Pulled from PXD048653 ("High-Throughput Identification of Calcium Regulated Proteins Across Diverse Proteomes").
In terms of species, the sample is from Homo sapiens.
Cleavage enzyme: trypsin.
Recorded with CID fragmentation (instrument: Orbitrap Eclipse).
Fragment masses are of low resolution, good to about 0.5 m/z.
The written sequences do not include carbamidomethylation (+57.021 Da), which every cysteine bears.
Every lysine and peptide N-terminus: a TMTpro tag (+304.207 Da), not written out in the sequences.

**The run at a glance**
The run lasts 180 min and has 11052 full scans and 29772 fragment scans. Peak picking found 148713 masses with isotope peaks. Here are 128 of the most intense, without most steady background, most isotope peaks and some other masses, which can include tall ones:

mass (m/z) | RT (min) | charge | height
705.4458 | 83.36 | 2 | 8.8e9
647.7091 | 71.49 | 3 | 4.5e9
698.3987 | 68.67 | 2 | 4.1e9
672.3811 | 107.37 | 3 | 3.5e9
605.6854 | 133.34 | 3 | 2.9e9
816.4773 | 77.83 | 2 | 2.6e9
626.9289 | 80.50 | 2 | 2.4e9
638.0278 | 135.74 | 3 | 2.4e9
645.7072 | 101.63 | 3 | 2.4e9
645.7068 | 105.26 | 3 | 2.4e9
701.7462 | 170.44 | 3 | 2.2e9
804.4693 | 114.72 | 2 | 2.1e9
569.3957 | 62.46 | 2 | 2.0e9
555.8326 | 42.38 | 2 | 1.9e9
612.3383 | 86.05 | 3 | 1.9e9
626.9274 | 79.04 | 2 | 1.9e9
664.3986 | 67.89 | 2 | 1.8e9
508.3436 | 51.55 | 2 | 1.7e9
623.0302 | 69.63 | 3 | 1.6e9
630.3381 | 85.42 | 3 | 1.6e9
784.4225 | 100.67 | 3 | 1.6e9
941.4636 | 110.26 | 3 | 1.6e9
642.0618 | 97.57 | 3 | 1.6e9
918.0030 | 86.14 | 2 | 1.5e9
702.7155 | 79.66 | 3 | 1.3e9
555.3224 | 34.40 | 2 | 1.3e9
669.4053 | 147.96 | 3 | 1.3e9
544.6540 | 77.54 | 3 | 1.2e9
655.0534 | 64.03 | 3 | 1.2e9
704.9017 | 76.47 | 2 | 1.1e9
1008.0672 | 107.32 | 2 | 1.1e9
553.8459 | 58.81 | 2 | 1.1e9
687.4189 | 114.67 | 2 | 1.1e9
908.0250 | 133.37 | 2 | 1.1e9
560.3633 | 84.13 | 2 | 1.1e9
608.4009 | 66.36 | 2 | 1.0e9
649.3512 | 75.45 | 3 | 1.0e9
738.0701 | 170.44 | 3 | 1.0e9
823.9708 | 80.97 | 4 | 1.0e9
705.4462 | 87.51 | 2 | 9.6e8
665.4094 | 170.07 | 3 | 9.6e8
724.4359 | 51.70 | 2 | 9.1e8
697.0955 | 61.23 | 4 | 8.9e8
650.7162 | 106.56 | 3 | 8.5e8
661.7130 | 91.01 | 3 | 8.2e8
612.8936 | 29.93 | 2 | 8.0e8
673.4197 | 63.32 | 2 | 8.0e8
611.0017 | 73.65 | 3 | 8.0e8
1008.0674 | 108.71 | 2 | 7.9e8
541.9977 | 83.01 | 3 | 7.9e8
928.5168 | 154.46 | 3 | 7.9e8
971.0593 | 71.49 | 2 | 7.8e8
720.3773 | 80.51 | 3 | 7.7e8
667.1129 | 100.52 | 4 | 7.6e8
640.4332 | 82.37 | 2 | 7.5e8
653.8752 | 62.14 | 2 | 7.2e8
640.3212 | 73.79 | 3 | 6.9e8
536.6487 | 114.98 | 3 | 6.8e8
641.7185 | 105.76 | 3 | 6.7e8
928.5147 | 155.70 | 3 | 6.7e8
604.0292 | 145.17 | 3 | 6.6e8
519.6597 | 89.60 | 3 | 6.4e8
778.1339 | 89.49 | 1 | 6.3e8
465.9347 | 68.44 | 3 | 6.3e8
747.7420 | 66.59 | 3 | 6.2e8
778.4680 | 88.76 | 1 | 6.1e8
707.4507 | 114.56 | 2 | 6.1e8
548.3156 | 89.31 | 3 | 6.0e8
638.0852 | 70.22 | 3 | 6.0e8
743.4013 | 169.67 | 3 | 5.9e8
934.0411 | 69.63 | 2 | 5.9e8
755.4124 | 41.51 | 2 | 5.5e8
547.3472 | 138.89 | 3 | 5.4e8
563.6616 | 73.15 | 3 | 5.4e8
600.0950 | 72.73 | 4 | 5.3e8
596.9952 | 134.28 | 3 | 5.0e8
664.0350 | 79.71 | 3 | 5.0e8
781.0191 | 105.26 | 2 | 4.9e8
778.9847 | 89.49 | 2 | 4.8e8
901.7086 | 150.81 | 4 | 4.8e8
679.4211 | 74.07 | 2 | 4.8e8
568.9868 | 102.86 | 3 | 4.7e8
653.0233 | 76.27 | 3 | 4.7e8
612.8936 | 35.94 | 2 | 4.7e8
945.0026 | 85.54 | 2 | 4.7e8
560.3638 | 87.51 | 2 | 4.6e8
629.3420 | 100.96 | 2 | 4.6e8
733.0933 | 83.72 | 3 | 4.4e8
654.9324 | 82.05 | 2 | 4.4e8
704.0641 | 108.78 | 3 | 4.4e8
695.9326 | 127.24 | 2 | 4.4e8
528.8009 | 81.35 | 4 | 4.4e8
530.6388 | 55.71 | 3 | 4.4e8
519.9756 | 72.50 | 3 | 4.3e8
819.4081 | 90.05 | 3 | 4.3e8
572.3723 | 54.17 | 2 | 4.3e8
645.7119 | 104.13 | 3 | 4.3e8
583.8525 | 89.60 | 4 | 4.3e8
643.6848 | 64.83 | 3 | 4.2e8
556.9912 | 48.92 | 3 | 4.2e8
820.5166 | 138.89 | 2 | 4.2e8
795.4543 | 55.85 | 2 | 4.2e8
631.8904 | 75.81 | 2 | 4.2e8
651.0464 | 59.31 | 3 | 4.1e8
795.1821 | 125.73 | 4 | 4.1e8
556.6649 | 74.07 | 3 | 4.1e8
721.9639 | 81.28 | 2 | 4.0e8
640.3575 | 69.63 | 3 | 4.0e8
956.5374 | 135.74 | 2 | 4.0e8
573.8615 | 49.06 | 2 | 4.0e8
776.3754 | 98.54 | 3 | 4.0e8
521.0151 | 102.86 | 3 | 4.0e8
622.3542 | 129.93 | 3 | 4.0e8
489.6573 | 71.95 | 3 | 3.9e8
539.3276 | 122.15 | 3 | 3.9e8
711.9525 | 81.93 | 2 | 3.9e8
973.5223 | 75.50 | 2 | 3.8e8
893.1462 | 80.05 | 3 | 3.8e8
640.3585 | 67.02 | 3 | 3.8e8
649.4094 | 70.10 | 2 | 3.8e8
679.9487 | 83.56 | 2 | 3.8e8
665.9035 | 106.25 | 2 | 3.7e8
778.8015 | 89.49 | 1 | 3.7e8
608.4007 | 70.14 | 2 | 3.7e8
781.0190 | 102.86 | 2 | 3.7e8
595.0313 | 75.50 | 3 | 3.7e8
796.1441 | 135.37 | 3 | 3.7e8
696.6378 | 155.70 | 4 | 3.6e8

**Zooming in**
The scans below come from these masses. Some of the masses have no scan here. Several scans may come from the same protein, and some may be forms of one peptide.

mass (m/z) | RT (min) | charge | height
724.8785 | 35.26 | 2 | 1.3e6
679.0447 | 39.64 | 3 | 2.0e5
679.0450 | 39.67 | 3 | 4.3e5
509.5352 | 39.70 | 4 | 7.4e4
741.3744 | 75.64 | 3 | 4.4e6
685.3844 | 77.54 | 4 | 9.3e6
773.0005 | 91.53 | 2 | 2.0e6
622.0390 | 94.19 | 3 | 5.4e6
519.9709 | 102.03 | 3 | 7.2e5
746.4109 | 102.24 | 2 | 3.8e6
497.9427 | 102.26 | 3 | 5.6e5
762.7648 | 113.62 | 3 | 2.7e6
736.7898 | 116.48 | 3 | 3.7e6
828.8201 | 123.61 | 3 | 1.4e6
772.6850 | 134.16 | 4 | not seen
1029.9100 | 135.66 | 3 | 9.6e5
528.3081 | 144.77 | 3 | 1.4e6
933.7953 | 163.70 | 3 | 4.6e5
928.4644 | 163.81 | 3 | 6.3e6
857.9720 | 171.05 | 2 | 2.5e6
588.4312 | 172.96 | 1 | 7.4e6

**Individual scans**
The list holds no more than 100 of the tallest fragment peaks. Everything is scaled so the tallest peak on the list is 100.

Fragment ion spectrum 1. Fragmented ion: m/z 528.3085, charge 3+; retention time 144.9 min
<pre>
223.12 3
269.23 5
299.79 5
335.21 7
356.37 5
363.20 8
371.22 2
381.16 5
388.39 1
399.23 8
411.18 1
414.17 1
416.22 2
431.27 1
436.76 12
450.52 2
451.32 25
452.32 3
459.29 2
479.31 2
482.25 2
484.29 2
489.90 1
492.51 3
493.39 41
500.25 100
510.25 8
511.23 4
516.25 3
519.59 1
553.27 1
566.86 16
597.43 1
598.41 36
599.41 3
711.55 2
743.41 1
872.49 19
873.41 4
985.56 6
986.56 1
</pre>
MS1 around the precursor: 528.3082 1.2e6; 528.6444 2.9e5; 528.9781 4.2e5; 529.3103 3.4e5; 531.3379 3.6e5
Identified fragments: 299.79 -> y2(2+), 356.37 -> y3(2+), 363.20 -> b4-H2O(2+), 436.76 -> b5(2+), 451.32 -> y1, 452.32 -> b1, 484.29 -> b6-H2O(2+), 493.39 -> b6(2+), 598.41 -> y2, 599.41 -> y2 iso1, 743.41 -> b4, 872.49 -> b5, 873.41 -> b5 iso1, 985.56 -> b6, 986.56 -> b6 iso1
Rank 1: FGSFEIFK [confident, 99%]
Source protein: Protein adenylyltransferase SelO, mitochondrial (SELENOO, Q9BVL4)

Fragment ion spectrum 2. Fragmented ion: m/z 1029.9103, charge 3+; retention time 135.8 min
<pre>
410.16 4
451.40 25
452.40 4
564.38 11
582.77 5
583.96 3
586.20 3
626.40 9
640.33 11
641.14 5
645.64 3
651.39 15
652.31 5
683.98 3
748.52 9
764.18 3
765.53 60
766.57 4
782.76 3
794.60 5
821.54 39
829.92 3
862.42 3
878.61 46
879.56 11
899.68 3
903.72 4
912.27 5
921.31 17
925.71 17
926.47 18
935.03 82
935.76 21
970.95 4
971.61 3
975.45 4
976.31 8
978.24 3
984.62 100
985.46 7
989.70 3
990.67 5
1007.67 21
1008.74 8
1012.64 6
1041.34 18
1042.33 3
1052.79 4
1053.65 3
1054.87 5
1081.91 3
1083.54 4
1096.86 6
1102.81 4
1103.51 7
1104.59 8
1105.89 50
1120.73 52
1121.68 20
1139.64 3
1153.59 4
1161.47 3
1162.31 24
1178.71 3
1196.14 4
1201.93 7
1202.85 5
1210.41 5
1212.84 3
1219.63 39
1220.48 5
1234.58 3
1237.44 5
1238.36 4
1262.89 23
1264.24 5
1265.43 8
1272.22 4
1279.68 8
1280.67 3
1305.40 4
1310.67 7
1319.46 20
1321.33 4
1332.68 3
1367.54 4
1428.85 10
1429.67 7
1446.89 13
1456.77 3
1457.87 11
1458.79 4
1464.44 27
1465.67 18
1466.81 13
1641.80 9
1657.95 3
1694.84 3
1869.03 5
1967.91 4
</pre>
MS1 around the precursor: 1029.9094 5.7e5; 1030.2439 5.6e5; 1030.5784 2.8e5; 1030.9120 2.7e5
Identified fragments: 451.40 -> y1, 452.40 -> y1 iso1, 564.38 -> y2, 640.33 -> b6(2+), 651.39 -> y3, 652.31 -> y3 iso1, 683.98 -> b7(2+), 748.52 -> y4-NH3, 765.53 -> y4, 794.60 -> b2, 821.54 -> b9(2+), 878.61 -> y5, 879.56 -> y5 iso1, 926.47 -> b11-NH3(2+) or b11-H2O(2+), 935.03 -> b11(2+), 984.62 -> b12(2+), 989.70 -> y6-H2O, 990.67 -> y6-NH3, 1007.67 -> y6, 1008.74 -> y6 iso1, 1041.34 -> b13(2+), 1052.79 -> b4, 1102.81 -> y7-H2O, 1105.89 -> b14(2+), 1120.73 -> y7, 1121.68 -> y7 iso1, 1162.31 -> b15(2+), 1219.63 -> b16(2+) or y8, 1262.89 -> b17(2+), 1279.68 -> b6, 1280.67 -> b6 iso1, 1319.46 -> b18(2+), 1446.89 -> y10, 1641.80 -> b9, 1869.03 -> b11
Rank 1: GKEENISCDNLVLEINSLK [confident, 99%]
Source protein: Translation initiation factor eIF2B subunit epsilon (EIF2B5, Q13144)

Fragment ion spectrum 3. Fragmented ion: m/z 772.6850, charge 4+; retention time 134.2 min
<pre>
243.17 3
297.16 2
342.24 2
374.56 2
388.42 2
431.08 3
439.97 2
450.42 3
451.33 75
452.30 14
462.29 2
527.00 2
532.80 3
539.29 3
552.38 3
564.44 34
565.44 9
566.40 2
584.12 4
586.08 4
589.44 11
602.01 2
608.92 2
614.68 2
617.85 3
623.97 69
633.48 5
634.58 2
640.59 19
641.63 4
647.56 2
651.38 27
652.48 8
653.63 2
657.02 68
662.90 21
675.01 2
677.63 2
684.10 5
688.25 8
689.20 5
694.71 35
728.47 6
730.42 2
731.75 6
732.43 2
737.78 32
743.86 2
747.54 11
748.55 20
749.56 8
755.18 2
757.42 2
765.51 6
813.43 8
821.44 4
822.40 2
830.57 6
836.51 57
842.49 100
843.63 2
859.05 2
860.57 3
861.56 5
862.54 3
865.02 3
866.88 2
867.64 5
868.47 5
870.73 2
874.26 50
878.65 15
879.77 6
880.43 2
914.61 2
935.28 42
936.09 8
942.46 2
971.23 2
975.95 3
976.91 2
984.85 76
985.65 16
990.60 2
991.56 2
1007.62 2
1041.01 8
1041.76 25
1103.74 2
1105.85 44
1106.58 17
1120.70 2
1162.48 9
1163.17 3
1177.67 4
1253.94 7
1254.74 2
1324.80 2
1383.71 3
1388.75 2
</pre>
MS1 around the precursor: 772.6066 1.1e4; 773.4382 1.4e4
The same neutral mass as scan 2, at another charge, but 2 min earlier. Shared peaks include that scan's b12(2+), b13(2+), b14(2+), b15(2+), y1, y2, y3 and y4.
Identified fragments: 451.33 -> y1, 452.30 -> y1 iso1, 564.44 -> y2, 565.44 -> y2 iso1, 633.48 -> y3-H2O, 634.58 -> y3-H2O iso1, 640.59 -> b6(2+), 651.38 -> y3, 652.48 -> y3 iso1, 684.10 -> b7(2+), 747.54 -> y4-H2O, 748.55 -> y4-NH3, 749.56 -> y4-NH3 iso1, 765.51 -> y4, 821.44 -> b9(2+), 860.57 -> y5-H2O, 878.65 -> y5 or b10(2+), 935.28 -> b11(2+), 984.85 -> b12(2+), 990.60 -> y6-NH3, 991.56 -> y6-NH3 iso1, 1041.01 -> b13(2+), 1103.74 -> y7-NH3, 1105.85 -> b14(2+), 1162.48 -> b15(2+)
Rank 1: GKEENISCDNLVLEINSLK [confident, 99%]
Source protein: Translation initiation factor eIF2B subunit epsilon (EIF2B5, Q13144)

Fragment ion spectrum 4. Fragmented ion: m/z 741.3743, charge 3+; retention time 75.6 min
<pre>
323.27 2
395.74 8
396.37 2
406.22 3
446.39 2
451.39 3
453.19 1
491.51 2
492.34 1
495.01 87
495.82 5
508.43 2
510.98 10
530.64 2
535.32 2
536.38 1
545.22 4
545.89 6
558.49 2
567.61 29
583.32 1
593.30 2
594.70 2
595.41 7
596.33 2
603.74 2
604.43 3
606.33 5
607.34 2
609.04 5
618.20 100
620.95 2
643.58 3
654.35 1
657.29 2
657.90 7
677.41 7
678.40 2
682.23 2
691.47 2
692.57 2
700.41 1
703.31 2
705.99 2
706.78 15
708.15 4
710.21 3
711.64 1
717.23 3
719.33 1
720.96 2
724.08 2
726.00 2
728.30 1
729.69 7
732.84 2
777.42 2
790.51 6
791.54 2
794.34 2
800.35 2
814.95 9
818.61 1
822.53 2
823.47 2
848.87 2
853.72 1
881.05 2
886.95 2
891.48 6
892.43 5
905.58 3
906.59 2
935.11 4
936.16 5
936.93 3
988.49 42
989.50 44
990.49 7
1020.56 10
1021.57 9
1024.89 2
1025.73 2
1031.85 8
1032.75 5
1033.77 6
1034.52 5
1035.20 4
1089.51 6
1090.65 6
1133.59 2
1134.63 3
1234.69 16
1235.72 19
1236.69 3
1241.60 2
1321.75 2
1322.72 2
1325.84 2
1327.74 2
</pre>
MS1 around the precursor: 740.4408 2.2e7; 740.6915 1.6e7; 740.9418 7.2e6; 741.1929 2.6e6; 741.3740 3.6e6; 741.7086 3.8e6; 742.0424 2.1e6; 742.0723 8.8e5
Identified fragments: 395.74 -> b5(2+), 406.22 -> y4, 446.39 -> y9(2+), 495.01 -> y10(2+), 510.98 -> b7(2+), 545.22 -> y11(2+), 567.61 -> b8(2+), 618.20 -> b9(2+), 677.41 -> b4, 678.40 -> b4 iso1, 790.51 -> b5, 791.54 -> b5 iso1, 794.34 -> y8, 891.48 -> y9, 905.58 -> b6, 906.59 -> b6 iso1, 988.49 -> y10, 1020.56 -> b7, 1089.51 -> y11, 1133.59 -> b8, 1234.69 -> b9
Rank 1: SVDALDDLTPPSTAESGSR [confident, 99%]
Source protein: Lipolysis-stimulated lipoprotein receptor (LSR, Q86X29)

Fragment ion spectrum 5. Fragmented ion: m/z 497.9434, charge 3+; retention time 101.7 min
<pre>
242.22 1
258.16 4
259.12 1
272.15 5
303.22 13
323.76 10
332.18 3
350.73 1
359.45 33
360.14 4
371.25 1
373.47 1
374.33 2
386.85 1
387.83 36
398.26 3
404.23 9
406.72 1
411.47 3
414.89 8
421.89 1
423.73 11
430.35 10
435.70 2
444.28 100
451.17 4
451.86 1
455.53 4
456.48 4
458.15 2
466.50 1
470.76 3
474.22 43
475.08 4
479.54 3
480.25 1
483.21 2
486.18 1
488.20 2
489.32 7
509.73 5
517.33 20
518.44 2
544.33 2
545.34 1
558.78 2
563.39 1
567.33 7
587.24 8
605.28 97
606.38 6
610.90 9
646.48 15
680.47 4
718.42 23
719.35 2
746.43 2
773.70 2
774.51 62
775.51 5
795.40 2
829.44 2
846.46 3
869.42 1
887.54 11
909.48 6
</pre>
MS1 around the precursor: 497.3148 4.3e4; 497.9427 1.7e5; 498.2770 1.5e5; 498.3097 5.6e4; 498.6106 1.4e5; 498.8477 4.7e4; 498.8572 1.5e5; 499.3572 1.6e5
Identified fragments: 272.15 -> y2, 303.22 -> y5(2+), 323.76 -> b3(2+), 359.45 -> y6(2+) or y3, 387.83 -> b4(2+), 404.23 -> b1, 414.89 -> y7-H2O(2+), 423.73 -> y7(2+), 444.28 -> b5(2+), 474.22 -> y4, 475.08 -> y4 iso1, 488.20 -> y8(2+), 489.32 -> a2, 509.73 -> b6(2+), 517.33 -> b2, 518.44 -> b2 iso1, 567.33 -> b7(2+), 587.24 -> y5-H2O, 605.28 -> y5, 606.38 -> y5 iso1, 610.90 -> b8(2+), 646.48 -> b3, 718.42 -> y6, 719.35 -> y6 iso1, 774.51 -> b4, 775.51 -> b4 iso1, 846.46 -> y7, 887.54 -> b5
Rank 1: VLEQIMDSPR [confident, 99%]
Source protein: RPA-related protein RADX (RADX, Q6NSI4)

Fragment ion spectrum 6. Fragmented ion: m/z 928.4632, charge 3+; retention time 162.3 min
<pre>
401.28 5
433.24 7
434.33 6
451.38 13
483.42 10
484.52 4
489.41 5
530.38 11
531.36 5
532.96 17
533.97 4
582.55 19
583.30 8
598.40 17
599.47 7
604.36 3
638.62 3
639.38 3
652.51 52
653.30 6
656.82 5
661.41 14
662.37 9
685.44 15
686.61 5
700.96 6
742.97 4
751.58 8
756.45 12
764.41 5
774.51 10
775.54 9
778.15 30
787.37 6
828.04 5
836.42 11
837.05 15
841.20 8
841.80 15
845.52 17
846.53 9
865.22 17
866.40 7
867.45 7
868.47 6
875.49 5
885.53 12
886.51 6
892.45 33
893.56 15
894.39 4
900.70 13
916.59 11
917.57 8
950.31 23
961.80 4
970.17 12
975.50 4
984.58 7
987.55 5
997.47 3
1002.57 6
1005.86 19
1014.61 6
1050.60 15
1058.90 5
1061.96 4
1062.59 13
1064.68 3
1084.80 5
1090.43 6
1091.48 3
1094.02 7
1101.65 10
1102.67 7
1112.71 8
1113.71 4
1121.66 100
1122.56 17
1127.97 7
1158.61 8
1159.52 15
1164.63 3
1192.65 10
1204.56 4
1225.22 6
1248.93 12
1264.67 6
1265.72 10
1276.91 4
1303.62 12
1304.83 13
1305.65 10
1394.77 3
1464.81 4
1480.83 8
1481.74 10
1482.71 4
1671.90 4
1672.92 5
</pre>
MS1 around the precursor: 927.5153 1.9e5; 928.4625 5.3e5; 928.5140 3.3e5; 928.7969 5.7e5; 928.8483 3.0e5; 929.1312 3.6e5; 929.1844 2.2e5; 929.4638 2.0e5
Identified fragments: 401.28 -> y3, 433.24 -> b1, 530.38 -> y4, 531.36 -> y4 iso1, 604.36 -> b3, 652.51 -> b9(2+), 661.41 -> y5, 756.45 -> y6-H2O, 764.41 -> b4, 774.51 -> y6, 841.80 -> b12(2+), 845.52 -> y7, 846.53 -> y7 iso1, 875.49 -> b5-NH3, 892.45 -> b5, 893.56 -> b5 iso1, 916.59 -> y8, 917.57 -> y8 iso1, 970.17 -> b15(2+), 987.55 -> y9, 1005.86 -> b16(2+), 1101.65 -> y10, 1102.67 -> y10 iso1, 1204.56 -> b8, 1248.93 -> b20(2+), 1264.67 -> y11, 1303.62 -> b9, 1480.83 -> y13
Rank 1: QGNCQPTNVSEYNAAALMELLR [confident, 99%]
Source protein: Angiomotin (AMOT, Q4VCS5)

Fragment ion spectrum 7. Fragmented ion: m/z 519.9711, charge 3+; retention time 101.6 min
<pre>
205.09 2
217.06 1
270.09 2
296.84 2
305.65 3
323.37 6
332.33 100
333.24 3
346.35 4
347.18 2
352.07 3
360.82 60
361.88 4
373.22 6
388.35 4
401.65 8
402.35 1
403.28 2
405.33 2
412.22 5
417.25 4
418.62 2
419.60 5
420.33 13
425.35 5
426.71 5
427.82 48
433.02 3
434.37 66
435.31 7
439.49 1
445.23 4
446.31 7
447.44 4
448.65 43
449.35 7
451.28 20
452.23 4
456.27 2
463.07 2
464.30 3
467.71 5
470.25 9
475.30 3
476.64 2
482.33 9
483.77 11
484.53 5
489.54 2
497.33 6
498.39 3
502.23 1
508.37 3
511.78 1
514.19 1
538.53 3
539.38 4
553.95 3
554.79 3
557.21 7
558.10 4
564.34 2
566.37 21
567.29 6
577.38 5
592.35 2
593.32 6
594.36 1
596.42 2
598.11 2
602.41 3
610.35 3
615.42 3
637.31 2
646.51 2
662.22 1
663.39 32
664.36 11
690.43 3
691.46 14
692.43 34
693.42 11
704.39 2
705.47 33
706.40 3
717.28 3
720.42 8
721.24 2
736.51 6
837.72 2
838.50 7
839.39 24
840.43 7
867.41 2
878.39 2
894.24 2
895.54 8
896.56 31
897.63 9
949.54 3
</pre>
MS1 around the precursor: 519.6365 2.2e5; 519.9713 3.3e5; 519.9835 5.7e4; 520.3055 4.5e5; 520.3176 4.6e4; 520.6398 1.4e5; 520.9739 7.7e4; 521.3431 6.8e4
Identified fragments: 332.33 -> y3(2+), 360.82 -> y4(2+), 434.37 -> y5(2+), 448.65 -> b5(2+), 451.28 -> y1, 452.23 -> y1 iso1, 566.37 -> y2, 567.29 -> y2 iso1, 663.39 -> y3, 664.36 -> y3 iso1, 691.46 -> b3, 720.42 -> y4, 721.24 -> y4 iso1, 838.50 -> b4, 895.54 -> b5
Rank 1: VRMFGPDK [possible, 55%]
Source protein: DNA repair protein XRCC1 (XRCC1, P18887), if the peptide is right

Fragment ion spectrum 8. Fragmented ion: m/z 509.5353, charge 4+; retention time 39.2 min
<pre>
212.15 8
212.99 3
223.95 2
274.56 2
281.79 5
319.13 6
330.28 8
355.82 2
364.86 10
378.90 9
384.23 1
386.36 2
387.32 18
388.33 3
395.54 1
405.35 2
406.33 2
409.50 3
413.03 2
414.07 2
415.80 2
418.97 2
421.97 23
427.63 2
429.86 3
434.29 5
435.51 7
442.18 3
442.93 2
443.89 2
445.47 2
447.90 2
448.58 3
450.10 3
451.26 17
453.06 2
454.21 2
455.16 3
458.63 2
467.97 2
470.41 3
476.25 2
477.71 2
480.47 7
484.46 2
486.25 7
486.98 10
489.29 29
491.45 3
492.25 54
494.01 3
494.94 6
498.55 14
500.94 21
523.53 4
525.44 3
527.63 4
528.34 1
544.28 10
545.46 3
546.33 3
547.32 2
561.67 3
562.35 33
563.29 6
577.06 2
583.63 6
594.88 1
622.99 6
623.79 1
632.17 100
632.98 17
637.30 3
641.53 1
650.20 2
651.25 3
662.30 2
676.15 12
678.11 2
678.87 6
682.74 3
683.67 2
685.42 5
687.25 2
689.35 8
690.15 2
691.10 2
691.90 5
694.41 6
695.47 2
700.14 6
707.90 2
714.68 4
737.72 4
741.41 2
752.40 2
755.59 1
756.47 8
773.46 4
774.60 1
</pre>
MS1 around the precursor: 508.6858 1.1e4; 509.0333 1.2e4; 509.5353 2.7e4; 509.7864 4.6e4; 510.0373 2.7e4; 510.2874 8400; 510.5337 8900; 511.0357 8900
Identified fragments: 330.28 -> b4(2+), 387.32 -> b5(2+), 421.97 -> y8(3+), 451.26 -> y1, 492.25 -> y10(3+), 544.28 -> b3-H2O, 545.46 -> b3-H2O iso1, 562.35 -> b3, 563.29 -> b3 iso1, 632.17 -> y8(2+), 637.30 -> y2, 689.35 -> y9(2+), 773.46 -> b5, 774.60 -> b5 iso1
Rank 1: EAGPNPSRPTSWK [confident, 99%]
Source protein: SAFB-like transcription modulator (SLTM, Q9NWH9)

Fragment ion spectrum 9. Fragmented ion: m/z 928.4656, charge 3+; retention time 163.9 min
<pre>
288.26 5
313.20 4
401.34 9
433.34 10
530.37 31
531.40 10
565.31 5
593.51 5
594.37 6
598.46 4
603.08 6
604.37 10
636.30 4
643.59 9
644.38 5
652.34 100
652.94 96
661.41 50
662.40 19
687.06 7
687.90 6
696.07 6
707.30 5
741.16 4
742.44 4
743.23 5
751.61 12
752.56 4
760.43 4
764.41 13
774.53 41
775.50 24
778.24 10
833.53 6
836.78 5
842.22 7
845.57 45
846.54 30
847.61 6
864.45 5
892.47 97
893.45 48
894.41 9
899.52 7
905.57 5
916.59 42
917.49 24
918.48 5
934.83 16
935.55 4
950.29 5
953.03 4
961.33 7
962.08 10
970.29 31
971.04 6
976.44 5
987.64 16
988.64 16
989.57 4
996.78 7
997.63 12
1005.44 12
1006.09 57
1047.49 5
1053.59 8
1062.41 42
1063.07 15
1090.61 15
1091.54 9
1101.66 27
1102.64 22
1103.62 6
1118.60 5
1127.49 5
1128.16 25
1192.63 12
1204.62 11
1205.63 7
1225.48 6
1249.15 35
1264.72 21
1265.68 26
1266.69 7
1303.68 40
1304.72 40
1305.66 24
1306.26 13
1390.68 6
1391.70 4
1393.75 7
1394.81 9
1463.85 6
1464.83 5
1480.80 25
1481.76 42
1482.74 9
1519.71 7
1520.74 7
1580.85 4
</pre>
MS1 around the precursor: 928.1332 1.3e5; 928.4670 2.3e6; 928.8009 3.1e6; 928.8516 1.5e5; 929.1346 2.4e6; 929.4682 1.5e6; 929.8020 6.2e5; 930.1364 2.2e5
The same precursor as scan 6, but 2 min later. Shared peaks include that scan's y5, y6, y7, y8, y9, y10, y11 and y13.
Identified fragments: 288.26 -> y2, 401.34 -> y3, 433.34 -> b1, 530.37 -> y4, 531.40 -> y4 iso1, 604.37 -> b3, 652.34 -> b9(2+), 661.41 -> y5, 662.40 -> y5 iso1, 741.16 -> y13(2+), 751.61 -> b11-H2O(2+), 760.43 -> b11(2+), 764.41 -> b4, 774.53 -> y6, 775.50 -> y6 iso1, 845.57 -> y7, 846.54 -> y7 iso1, 864.45 -> a5, 892.47 -> b5, 893.45 -> b5 iso1, 916.59 -> y8, 917.49 -> y8 iso1, 934.83 -> b14(2+), 970.29 -> b15(2+), 987.64 -> y9, 1005.44 -> b16(2+), 1062.41 -> b17(2+), 1090.61 -> b7 or y19(2+), 1101.66 -> y10, 1102.64 -> y10 iso1, 1118.60 -> b18-H2O(2+), 1127.49 -> b18(2+), 1204.62 -> b8, 1205.63 -> b8 iso1, 1264.72 -> y11, 1303.68 -> b9, 1390.68 -> b10, 1391.70 -> b10 iso1, 1393.75 -> y12, 1480.80 -> y13, 1519.71 -> b11, 1520.74 -> b11 iso1
Rank 1: QGNCQPTNVSEYNAAALMELLR [confident, 99%]
Source protein: Angiomotin (AMOT, Q4VCS5)

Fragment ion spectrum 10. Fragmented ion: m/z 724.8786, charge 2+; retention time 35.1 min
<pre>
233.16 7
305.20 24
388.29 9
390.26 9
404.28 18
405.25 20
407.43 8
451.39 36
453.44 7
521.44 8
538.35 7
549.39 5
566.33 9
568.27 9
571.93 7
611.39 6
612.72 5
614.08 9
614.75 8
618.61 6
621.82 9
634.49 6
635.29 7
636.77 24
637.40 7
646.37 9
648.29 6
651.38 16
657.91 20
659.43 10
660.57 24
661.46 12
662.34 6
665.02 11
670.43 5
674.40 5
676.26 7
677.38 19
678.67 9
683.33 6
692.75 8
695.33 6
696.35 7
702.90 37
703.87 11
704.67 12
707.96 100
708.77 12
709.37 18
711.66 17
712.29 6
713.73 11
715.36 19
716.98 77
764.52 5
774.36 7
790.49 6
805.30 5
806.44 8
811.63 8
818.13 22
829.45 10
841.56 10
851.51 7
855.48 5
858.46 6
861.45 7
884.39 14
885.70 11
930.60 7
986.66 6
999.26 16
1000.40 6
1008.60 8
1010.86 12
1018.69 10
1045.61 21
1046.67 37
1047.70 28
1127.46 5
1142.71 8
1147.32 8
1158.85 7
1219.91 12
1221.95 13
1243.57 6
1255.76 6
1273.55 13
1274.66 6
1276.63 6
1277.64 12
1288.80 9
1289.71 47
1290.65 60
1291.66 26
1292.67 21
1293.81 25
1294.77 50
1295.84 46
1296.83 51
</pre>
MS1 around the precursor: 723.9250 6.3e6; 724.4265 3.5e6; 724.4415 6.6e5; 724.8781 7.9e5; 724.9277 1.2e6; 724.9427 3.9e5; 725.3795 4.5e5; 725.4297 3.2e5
Identified fragments: no ion series assigned
Rank 1: not identified

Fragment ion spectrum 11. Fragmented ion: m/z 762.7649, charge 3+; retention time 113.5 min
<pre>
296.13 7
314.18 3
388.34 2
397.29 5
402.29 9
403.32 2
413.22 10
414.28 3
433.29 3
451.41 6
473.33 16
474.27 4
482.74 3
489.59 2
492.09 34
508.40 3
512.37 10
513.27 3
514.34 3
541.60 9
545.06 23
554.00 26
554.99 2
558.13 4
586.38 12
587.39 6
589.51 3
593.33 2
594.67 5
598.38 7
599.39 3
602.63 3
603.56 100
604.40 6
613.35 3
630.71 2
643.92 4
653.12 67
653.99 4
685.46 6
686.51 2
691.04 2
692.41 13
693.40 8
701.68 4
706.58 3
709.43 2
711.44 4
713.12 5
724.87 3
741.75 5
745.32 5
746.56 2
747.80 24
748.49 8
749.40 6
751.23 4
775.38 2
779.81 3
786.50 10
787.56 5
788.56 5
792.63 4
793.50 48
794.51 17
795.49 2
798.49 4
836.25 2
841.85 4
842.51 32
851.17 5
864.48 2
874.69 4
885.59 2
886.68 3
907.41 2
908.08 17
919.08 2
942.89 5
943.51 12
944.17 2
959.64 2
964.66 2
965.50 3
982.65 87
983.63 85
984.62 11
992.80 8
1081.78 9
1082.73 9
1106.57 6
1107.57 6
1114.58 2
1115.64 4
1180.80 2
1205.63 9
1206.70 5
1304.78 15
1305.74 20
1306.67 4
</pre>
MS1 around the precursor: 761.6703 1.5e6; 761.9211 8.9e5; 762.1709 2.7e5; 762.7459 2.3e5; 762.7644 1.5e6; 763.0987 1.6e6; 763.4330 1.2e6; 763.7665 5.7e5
Identified fragments: 402.29 -> y3, 403.32 -> y3 iso1, 433.29 -> b1, 473.33 -> y4, 474.27 -> y4 iso1, 492.09 -> y9(2+), 541.60 -> y10(2+), 554.00 -> b7(2+), 586.38 -> y5, 587.39 -> y5 iso1, 593.33 -> b2, 603.56 -> b8(2+), 653.12 -> b9(2+), 685.46 -> y6, 686.51 -> y6 iso1, 692.41 -> b3, 693.40 -> b3 iso1, 747.80 -> y14(2+), 786.50 -> y7, 787.56 -> y7 iso1, 793.50 -> b4, 794.51 -> b4 iso1, 885.59 -> y8, 943.51 -> b15(2+), 982.65 -> y9, 992.80 -> b16(2+), 1081.78 -> y10, 1106.57 -> b7, 1180.80 -> y11, 1205.63 -> b8, 1206.70 -> b8 iso1, 1304.78 -> b9
Rank 1: QCVTPSEVVPVTVLAVQR [confident, 99%]
Source protein: RPA-related protein RADX (RADX, Q6NSI4)

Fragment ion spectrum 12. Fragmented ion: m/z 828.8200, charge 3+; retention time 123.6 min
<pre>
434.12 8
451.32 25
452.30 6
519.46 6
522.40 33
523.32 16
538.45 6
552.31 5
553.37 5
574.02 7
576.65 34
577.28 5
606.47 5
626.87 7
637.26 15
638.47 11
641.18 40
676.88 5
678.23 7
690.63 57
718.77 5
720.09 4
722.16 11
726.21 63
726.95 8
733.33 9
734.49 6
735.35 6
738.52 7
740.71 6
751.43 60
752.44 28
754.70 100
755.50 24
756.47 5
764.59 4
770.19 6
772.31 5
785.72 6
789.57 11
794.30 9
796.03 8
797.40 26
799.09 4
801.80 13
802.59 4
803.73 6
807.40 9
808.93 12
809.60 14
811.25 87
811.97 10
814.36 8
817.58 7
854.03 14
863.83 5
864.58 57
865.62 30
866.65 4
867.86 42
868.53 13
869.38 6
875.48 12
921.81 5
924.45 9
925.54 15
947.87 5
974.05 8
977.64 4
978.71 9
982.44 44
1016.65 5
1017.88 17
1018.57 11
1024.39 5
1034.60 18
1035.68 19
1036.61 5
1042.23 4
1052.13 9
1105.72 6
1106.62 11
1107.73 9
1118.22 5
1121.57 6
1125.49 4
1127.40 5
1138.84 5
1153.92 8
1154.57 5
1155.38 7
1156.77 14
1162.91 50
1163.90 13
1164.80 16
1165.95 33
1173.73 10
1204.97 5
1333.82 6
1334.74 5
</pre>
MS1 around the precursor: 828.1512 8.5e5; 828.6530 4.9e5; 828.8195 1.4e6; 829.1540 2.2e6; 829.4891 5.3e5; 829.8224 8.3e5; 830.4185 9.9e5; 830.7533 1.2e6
Identified fragments: 451.32 -> y1, 452.30 -> y1 iso1, 522.40 -> y2, 553.37 -> y8(2+), 576.65 -> b5(2+), 637.26 -> y3, 641.18 -> b6(2+), 690.63 -> b7(2+), 726.21 -> b8(2+), 751.43 -> y4, 752.44 -> y4 iso1, 754.70 -> b9(2+), 811.25 -> b10(2+), 864.58 -> y5, 865.62 -> y5 iso1, 867.86 -> b11(2+), 924.45 -> b12(2+), 977.64 -> y6, 982.44 -> b13(2+), 1016.65 -> y7-H2O, 1017.88 -> b14(2+), 1018.57 -> b4-H2O, 1034.60 -> y7, 1105.72 -> y8, 1333.82 -> y10, 1334.74 -> y10 iso1
Rank 1: KEGLDEVAGIINDAK [confident, 99%]
Source protein: Cytoskeleton-associated protein 5 (CKAP5, Q14008)

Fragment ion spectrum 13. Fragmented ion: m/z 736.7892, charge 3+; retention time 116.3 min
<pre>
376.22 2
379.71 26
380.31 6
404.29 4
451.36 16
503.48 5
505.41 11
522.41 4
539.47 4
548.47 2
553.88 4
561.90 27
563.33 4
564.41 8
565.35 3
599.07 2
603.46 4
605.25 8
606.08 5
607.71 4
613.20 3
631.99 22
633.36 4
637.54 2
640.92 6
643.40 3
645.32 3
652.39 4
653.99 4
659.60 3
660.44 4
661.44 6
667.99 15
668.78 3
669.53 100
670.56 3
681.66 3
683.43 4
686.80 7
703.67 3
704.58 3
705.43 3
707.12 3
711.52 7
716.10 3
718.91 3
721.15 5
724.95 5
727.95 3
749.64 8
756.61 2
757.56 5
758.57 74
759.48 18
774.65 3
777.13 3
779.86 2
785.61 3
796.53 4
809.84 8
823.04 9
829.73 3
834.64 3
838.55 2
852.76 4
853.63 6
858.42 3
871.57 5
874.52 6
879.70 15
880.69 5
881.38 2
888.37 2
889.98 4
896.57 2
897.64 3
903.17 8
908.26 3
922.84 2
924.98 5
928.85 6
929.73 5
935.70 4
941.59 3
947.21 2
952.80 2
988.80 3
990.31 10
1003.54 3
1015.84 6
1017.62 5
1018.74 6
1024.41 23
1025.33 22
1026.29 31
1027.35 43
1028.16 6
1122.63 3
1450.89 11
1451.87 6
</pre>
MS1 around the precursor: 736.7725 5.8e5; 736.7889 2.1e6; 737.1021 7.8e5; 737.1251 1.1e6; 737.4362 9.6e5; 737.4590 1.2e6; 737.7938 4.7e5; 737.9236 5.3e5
Identified fragments: 404.29 -> b1, 451.36 -> y1, 503.48 -> b2, 564.41 -> y2, 565.35 -> y2 iso1, 667.99 -> b7(2+), 711.52 -> y3, 823.04 -> b9(2+), 874.52 -> y4, 879.70 -> b10(2+), 903.17 -> y10(2+), 1003.54 -> y5
Rank 1: VVNGKVEYFLK [confident, 99%]
Source protein: Chromobox protein homolog 3 (CBX3, Q13185)

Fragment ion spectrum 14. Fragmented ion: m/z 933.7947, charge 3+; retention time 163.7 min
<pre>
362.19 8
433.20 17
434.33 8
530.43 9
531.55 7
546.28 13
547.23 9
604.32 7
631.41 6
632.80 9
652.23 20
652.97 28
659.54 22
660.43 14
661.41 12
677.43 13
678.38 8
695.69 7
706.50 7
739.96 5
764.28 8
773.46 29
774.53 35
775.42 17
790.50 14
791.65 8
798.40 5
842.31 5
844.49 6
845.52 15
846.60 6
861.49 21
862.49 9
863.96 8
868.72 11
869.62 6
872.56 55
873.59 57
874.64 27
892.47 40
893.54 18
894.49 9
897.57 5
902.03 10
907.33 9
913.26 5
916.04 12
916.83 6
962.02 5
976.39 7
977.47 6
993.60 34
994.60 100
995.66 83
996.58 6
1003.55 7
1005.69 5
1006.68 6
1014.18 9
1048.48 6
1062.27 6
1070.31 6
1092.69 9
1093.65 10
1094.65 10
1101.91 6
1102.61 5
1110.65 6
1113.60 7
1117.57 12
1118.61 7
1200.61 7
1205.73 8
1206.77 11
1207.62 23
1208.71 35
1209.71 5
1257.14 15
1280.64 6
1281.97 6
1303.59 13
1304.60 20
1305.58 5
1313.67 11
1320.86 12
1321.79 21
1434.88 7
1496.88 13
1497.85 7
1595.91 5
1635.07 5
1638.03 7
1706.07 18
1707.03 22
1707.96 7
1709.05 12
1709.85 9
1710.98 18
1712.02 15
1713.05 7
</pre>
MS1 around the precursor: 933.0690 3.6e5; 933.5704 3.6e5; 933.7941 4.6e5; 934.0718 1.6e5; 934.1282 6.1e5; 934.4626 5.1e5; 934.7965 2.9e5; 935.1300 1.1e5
Relative to scan 9, the neutral mass is about 15.99 Da heavier. Recurring here: that scan's b1, b3, b4, b5, b9, b16(2+) and y4. Shifted by that mass: scan 9's y5 to 677.43, y6 to 790.50, y7 to 861.49, y9 to 1003.55, y10 to 1117.57.
Identified fragments: 433.20 -> b1, 530.43 -> y4, 604.32 -> b3, 677.43 -> y5, 764.28 -> b4, 773.46 -> y6-NH3, 790.50 -> y6, 791.65 -> y6 iso1, 798.40 -> y14(2+), 844.49 -> y7-NH3, 861.49 -> y7, 862.49 -> y7 iso1, 892.47 -> b5, 893.54 -> b5 iso1, 1003.55 -> y9, 1005.69 -> b16(2+), 1117.57 -> y10, 1118.61 -> y10 iso1, 1280.64 -> y11, 1303.59 -> b9, 1496.88 -> y13, 1497.85 -> y13 iso1, 1595.91 -> y14
Rank 1: QGNCQPTNVSEYNAAALM(ox)ELLR [confident, 99%]
Source protein: Angiomotin (AMOT, Q4VCS5)

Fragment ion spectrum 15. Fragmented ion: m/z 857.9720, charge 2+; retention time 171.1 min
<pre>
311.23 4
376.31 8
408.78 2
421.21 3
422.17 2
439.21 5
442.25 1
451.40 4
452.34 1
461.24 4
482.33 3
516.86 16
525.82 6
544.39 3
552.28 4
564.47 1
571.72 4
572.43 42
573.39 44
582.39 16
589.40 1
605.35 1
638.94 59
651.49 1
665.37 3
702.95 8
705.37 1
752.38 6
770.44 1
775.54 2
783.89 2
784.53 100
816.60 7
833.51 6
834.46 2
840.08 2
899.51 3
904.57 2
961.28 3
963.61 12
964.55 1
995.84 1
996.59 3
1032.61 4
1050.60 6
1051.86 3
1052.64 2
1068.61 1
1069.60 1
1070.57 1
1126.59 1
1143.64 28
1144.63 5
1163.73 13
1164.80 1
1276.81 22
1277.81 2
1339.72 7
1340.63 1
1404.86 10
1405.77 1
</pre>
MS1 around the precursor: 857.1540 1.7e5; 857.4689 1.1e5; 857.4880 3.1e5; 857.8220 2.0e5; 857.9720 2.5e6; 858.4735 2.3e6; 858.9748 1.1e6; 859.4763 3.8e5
Identified fragments: 311.23 -> y2, 376.31 -> b1, 421.21 -> y3-H2O, 439.21 -> y3, 544.39 -> a3, 552.28 -> y4, 572.43 -> b3, 651.49 -> b4-H2O, 665.37 -> y5, 752.38 -> y6, 816.60 -> b5, 899.51 -> y7, 963.61 -> b6, 964.55 -> b6 iso1, 1032.61 -> b7-H2O, 1050.60 -> b7, 1143.64 -> y9, 1144.63 -> y9 iso1, 1163.73 -> b8, 1164.80 -> b8 iso1, 1276.81 -> b9, 1277.81 -> b9 iso1, 1339.72 -> y11, 1340.63 -> y11 iso1, 1404.86 -> b10, 1405.77 -> b10 iso1
Rank 1: APVPFFSLLQYE [confident, 99%]
Source protein: Adenine phosphoribosyltransferase (APRT, P07741)

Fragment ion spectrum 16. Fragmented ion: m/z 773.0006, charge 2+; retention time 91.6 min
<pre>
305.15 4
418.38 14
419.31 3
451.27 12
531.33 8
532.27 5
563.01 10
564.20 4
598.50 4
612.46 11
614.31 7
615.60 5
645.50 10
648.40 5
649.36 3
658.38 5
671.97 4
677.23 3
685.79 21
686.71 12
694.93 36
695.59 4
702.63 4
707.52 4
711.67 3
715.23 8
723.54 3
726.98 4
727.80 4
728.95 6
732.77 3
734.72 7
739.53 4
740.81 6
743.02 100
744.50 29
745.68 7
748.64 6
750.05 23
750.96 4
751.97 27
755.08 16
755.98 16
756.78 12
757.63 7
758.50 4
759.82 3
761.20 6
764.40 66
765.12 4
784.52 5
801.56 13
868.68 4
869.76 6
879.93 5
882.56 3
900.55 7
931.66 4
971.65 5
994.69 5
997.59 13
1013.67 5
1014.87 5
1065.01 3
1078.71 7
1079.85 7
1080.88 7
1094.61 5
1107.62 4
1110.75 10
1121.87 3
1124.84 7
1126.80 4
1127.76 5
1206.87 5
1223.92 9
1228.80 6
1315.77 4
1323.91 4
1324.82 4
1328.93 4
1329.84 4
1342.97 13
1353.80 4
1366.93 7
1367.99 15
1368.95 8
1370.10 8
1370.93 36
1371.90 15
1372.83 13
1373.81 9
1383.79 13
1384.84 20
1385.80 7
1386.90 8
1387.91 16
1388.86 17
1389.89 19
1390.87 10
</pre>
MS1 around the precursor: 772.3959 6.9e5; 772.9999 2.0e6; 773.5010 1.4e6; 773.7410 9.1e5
Identified fragments: 305.15 -> y2-NH3, 418.38 -> b1, 419.31 -> b1 iso1, 451.27 -> y7(2+), 531.33 -> b2, 563.01 -> b7(2+), 612.46 -> b8(2+), 645.50 -> b3, 744.50 -> y6, 745.68 -> y6 iso1, 764.40 -> parent-H2O(2+), 784.52 -> b4-NH3, 801.56 -> b4, 900.55 -> y7, 994.69 -> b6-NH3, 997.59 -> y8-NH3, 1110.75 -> y9-NH3, 1124.84 -> b7, 1127.76 -> y9, 1206.87 -> b8-NH3, 1223.92 -> b8, 1342.97 -> a9, 1353.80 -> b9-NH3, 1370.93 -> b9, 1371.90 -> b9 iso1
Rank 1: LINRPIIVFR [confident, 99%]
Source protein: Fascin (FSCN1, Q16658)

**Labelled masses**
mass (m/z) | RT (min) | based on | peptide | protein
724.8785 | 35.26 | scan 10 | unknown | -
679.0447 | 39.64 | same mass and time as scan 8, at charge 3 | EAGPNPSRPTSWK | SLTM
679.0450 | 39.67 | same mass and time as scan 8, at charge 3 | EAGPNPSRPTSWK | SLTM
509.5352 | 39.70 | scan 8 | EAGPNPSRPTSWK | SLTM
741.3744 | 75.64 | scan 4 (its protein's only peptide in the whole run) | SVDALDDLTPPSTAESGSR | LSR (rests on one peptide)
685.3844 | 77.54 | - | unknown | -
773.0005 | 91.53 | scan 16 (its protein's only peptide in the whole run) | LINRPIIVFR | FSCN1 (rests on one peptide)
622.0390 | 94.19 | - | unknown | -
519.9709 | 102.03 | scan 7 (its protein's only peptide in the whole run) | VRMFGPDK (uncertain) | XRCC1, if the peptide is right (rests on one peptide)
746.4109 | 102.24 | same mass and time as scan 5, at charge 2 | VLEQIMDSPR | RADX
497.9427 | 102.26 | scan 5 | VLEQIMDSPR | RADX
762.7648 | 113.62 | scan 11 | QCVTPSEVVPVTVLAVQR | RADX
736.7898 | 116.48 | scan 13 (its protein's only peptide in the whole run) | VVNGKVEYFLK | CBX3 (rests on one peptide)
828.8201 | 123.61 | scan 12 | KEGLDEVAGIINDAK | CKAP5
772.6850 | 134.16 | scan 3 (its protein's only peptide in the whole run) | GKEENISCDNLVLEINSLK | EIF2B5 (rests on one peptide)
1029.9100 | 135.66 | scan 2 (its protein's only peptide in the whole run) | GKEENISCDNLVLEINSLK | EIF2B5 (rests on one peptide)
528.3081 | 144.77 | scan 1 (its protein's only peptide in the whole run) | FGSFEIFK | SELENOO (rests on one peptide)
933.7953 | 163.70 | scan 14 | QGNCQPTNVSEYNAAALM(ox)ELLR | AMOT
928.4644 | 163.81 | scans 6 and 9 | QGNCQPTNVSEYNAAALMELLR | AMOT
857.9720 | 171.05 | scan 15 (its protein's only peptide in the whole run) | APVPFFSLLQYE | APRT (rests on one peptide)
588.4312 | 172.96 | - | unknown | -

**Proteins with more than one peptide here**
- Scans 5 and 11: 2 peptides of RPA-related protein RADX (RADX, Q6NSI4). These scans cover residues 49-76 of its 855 residues.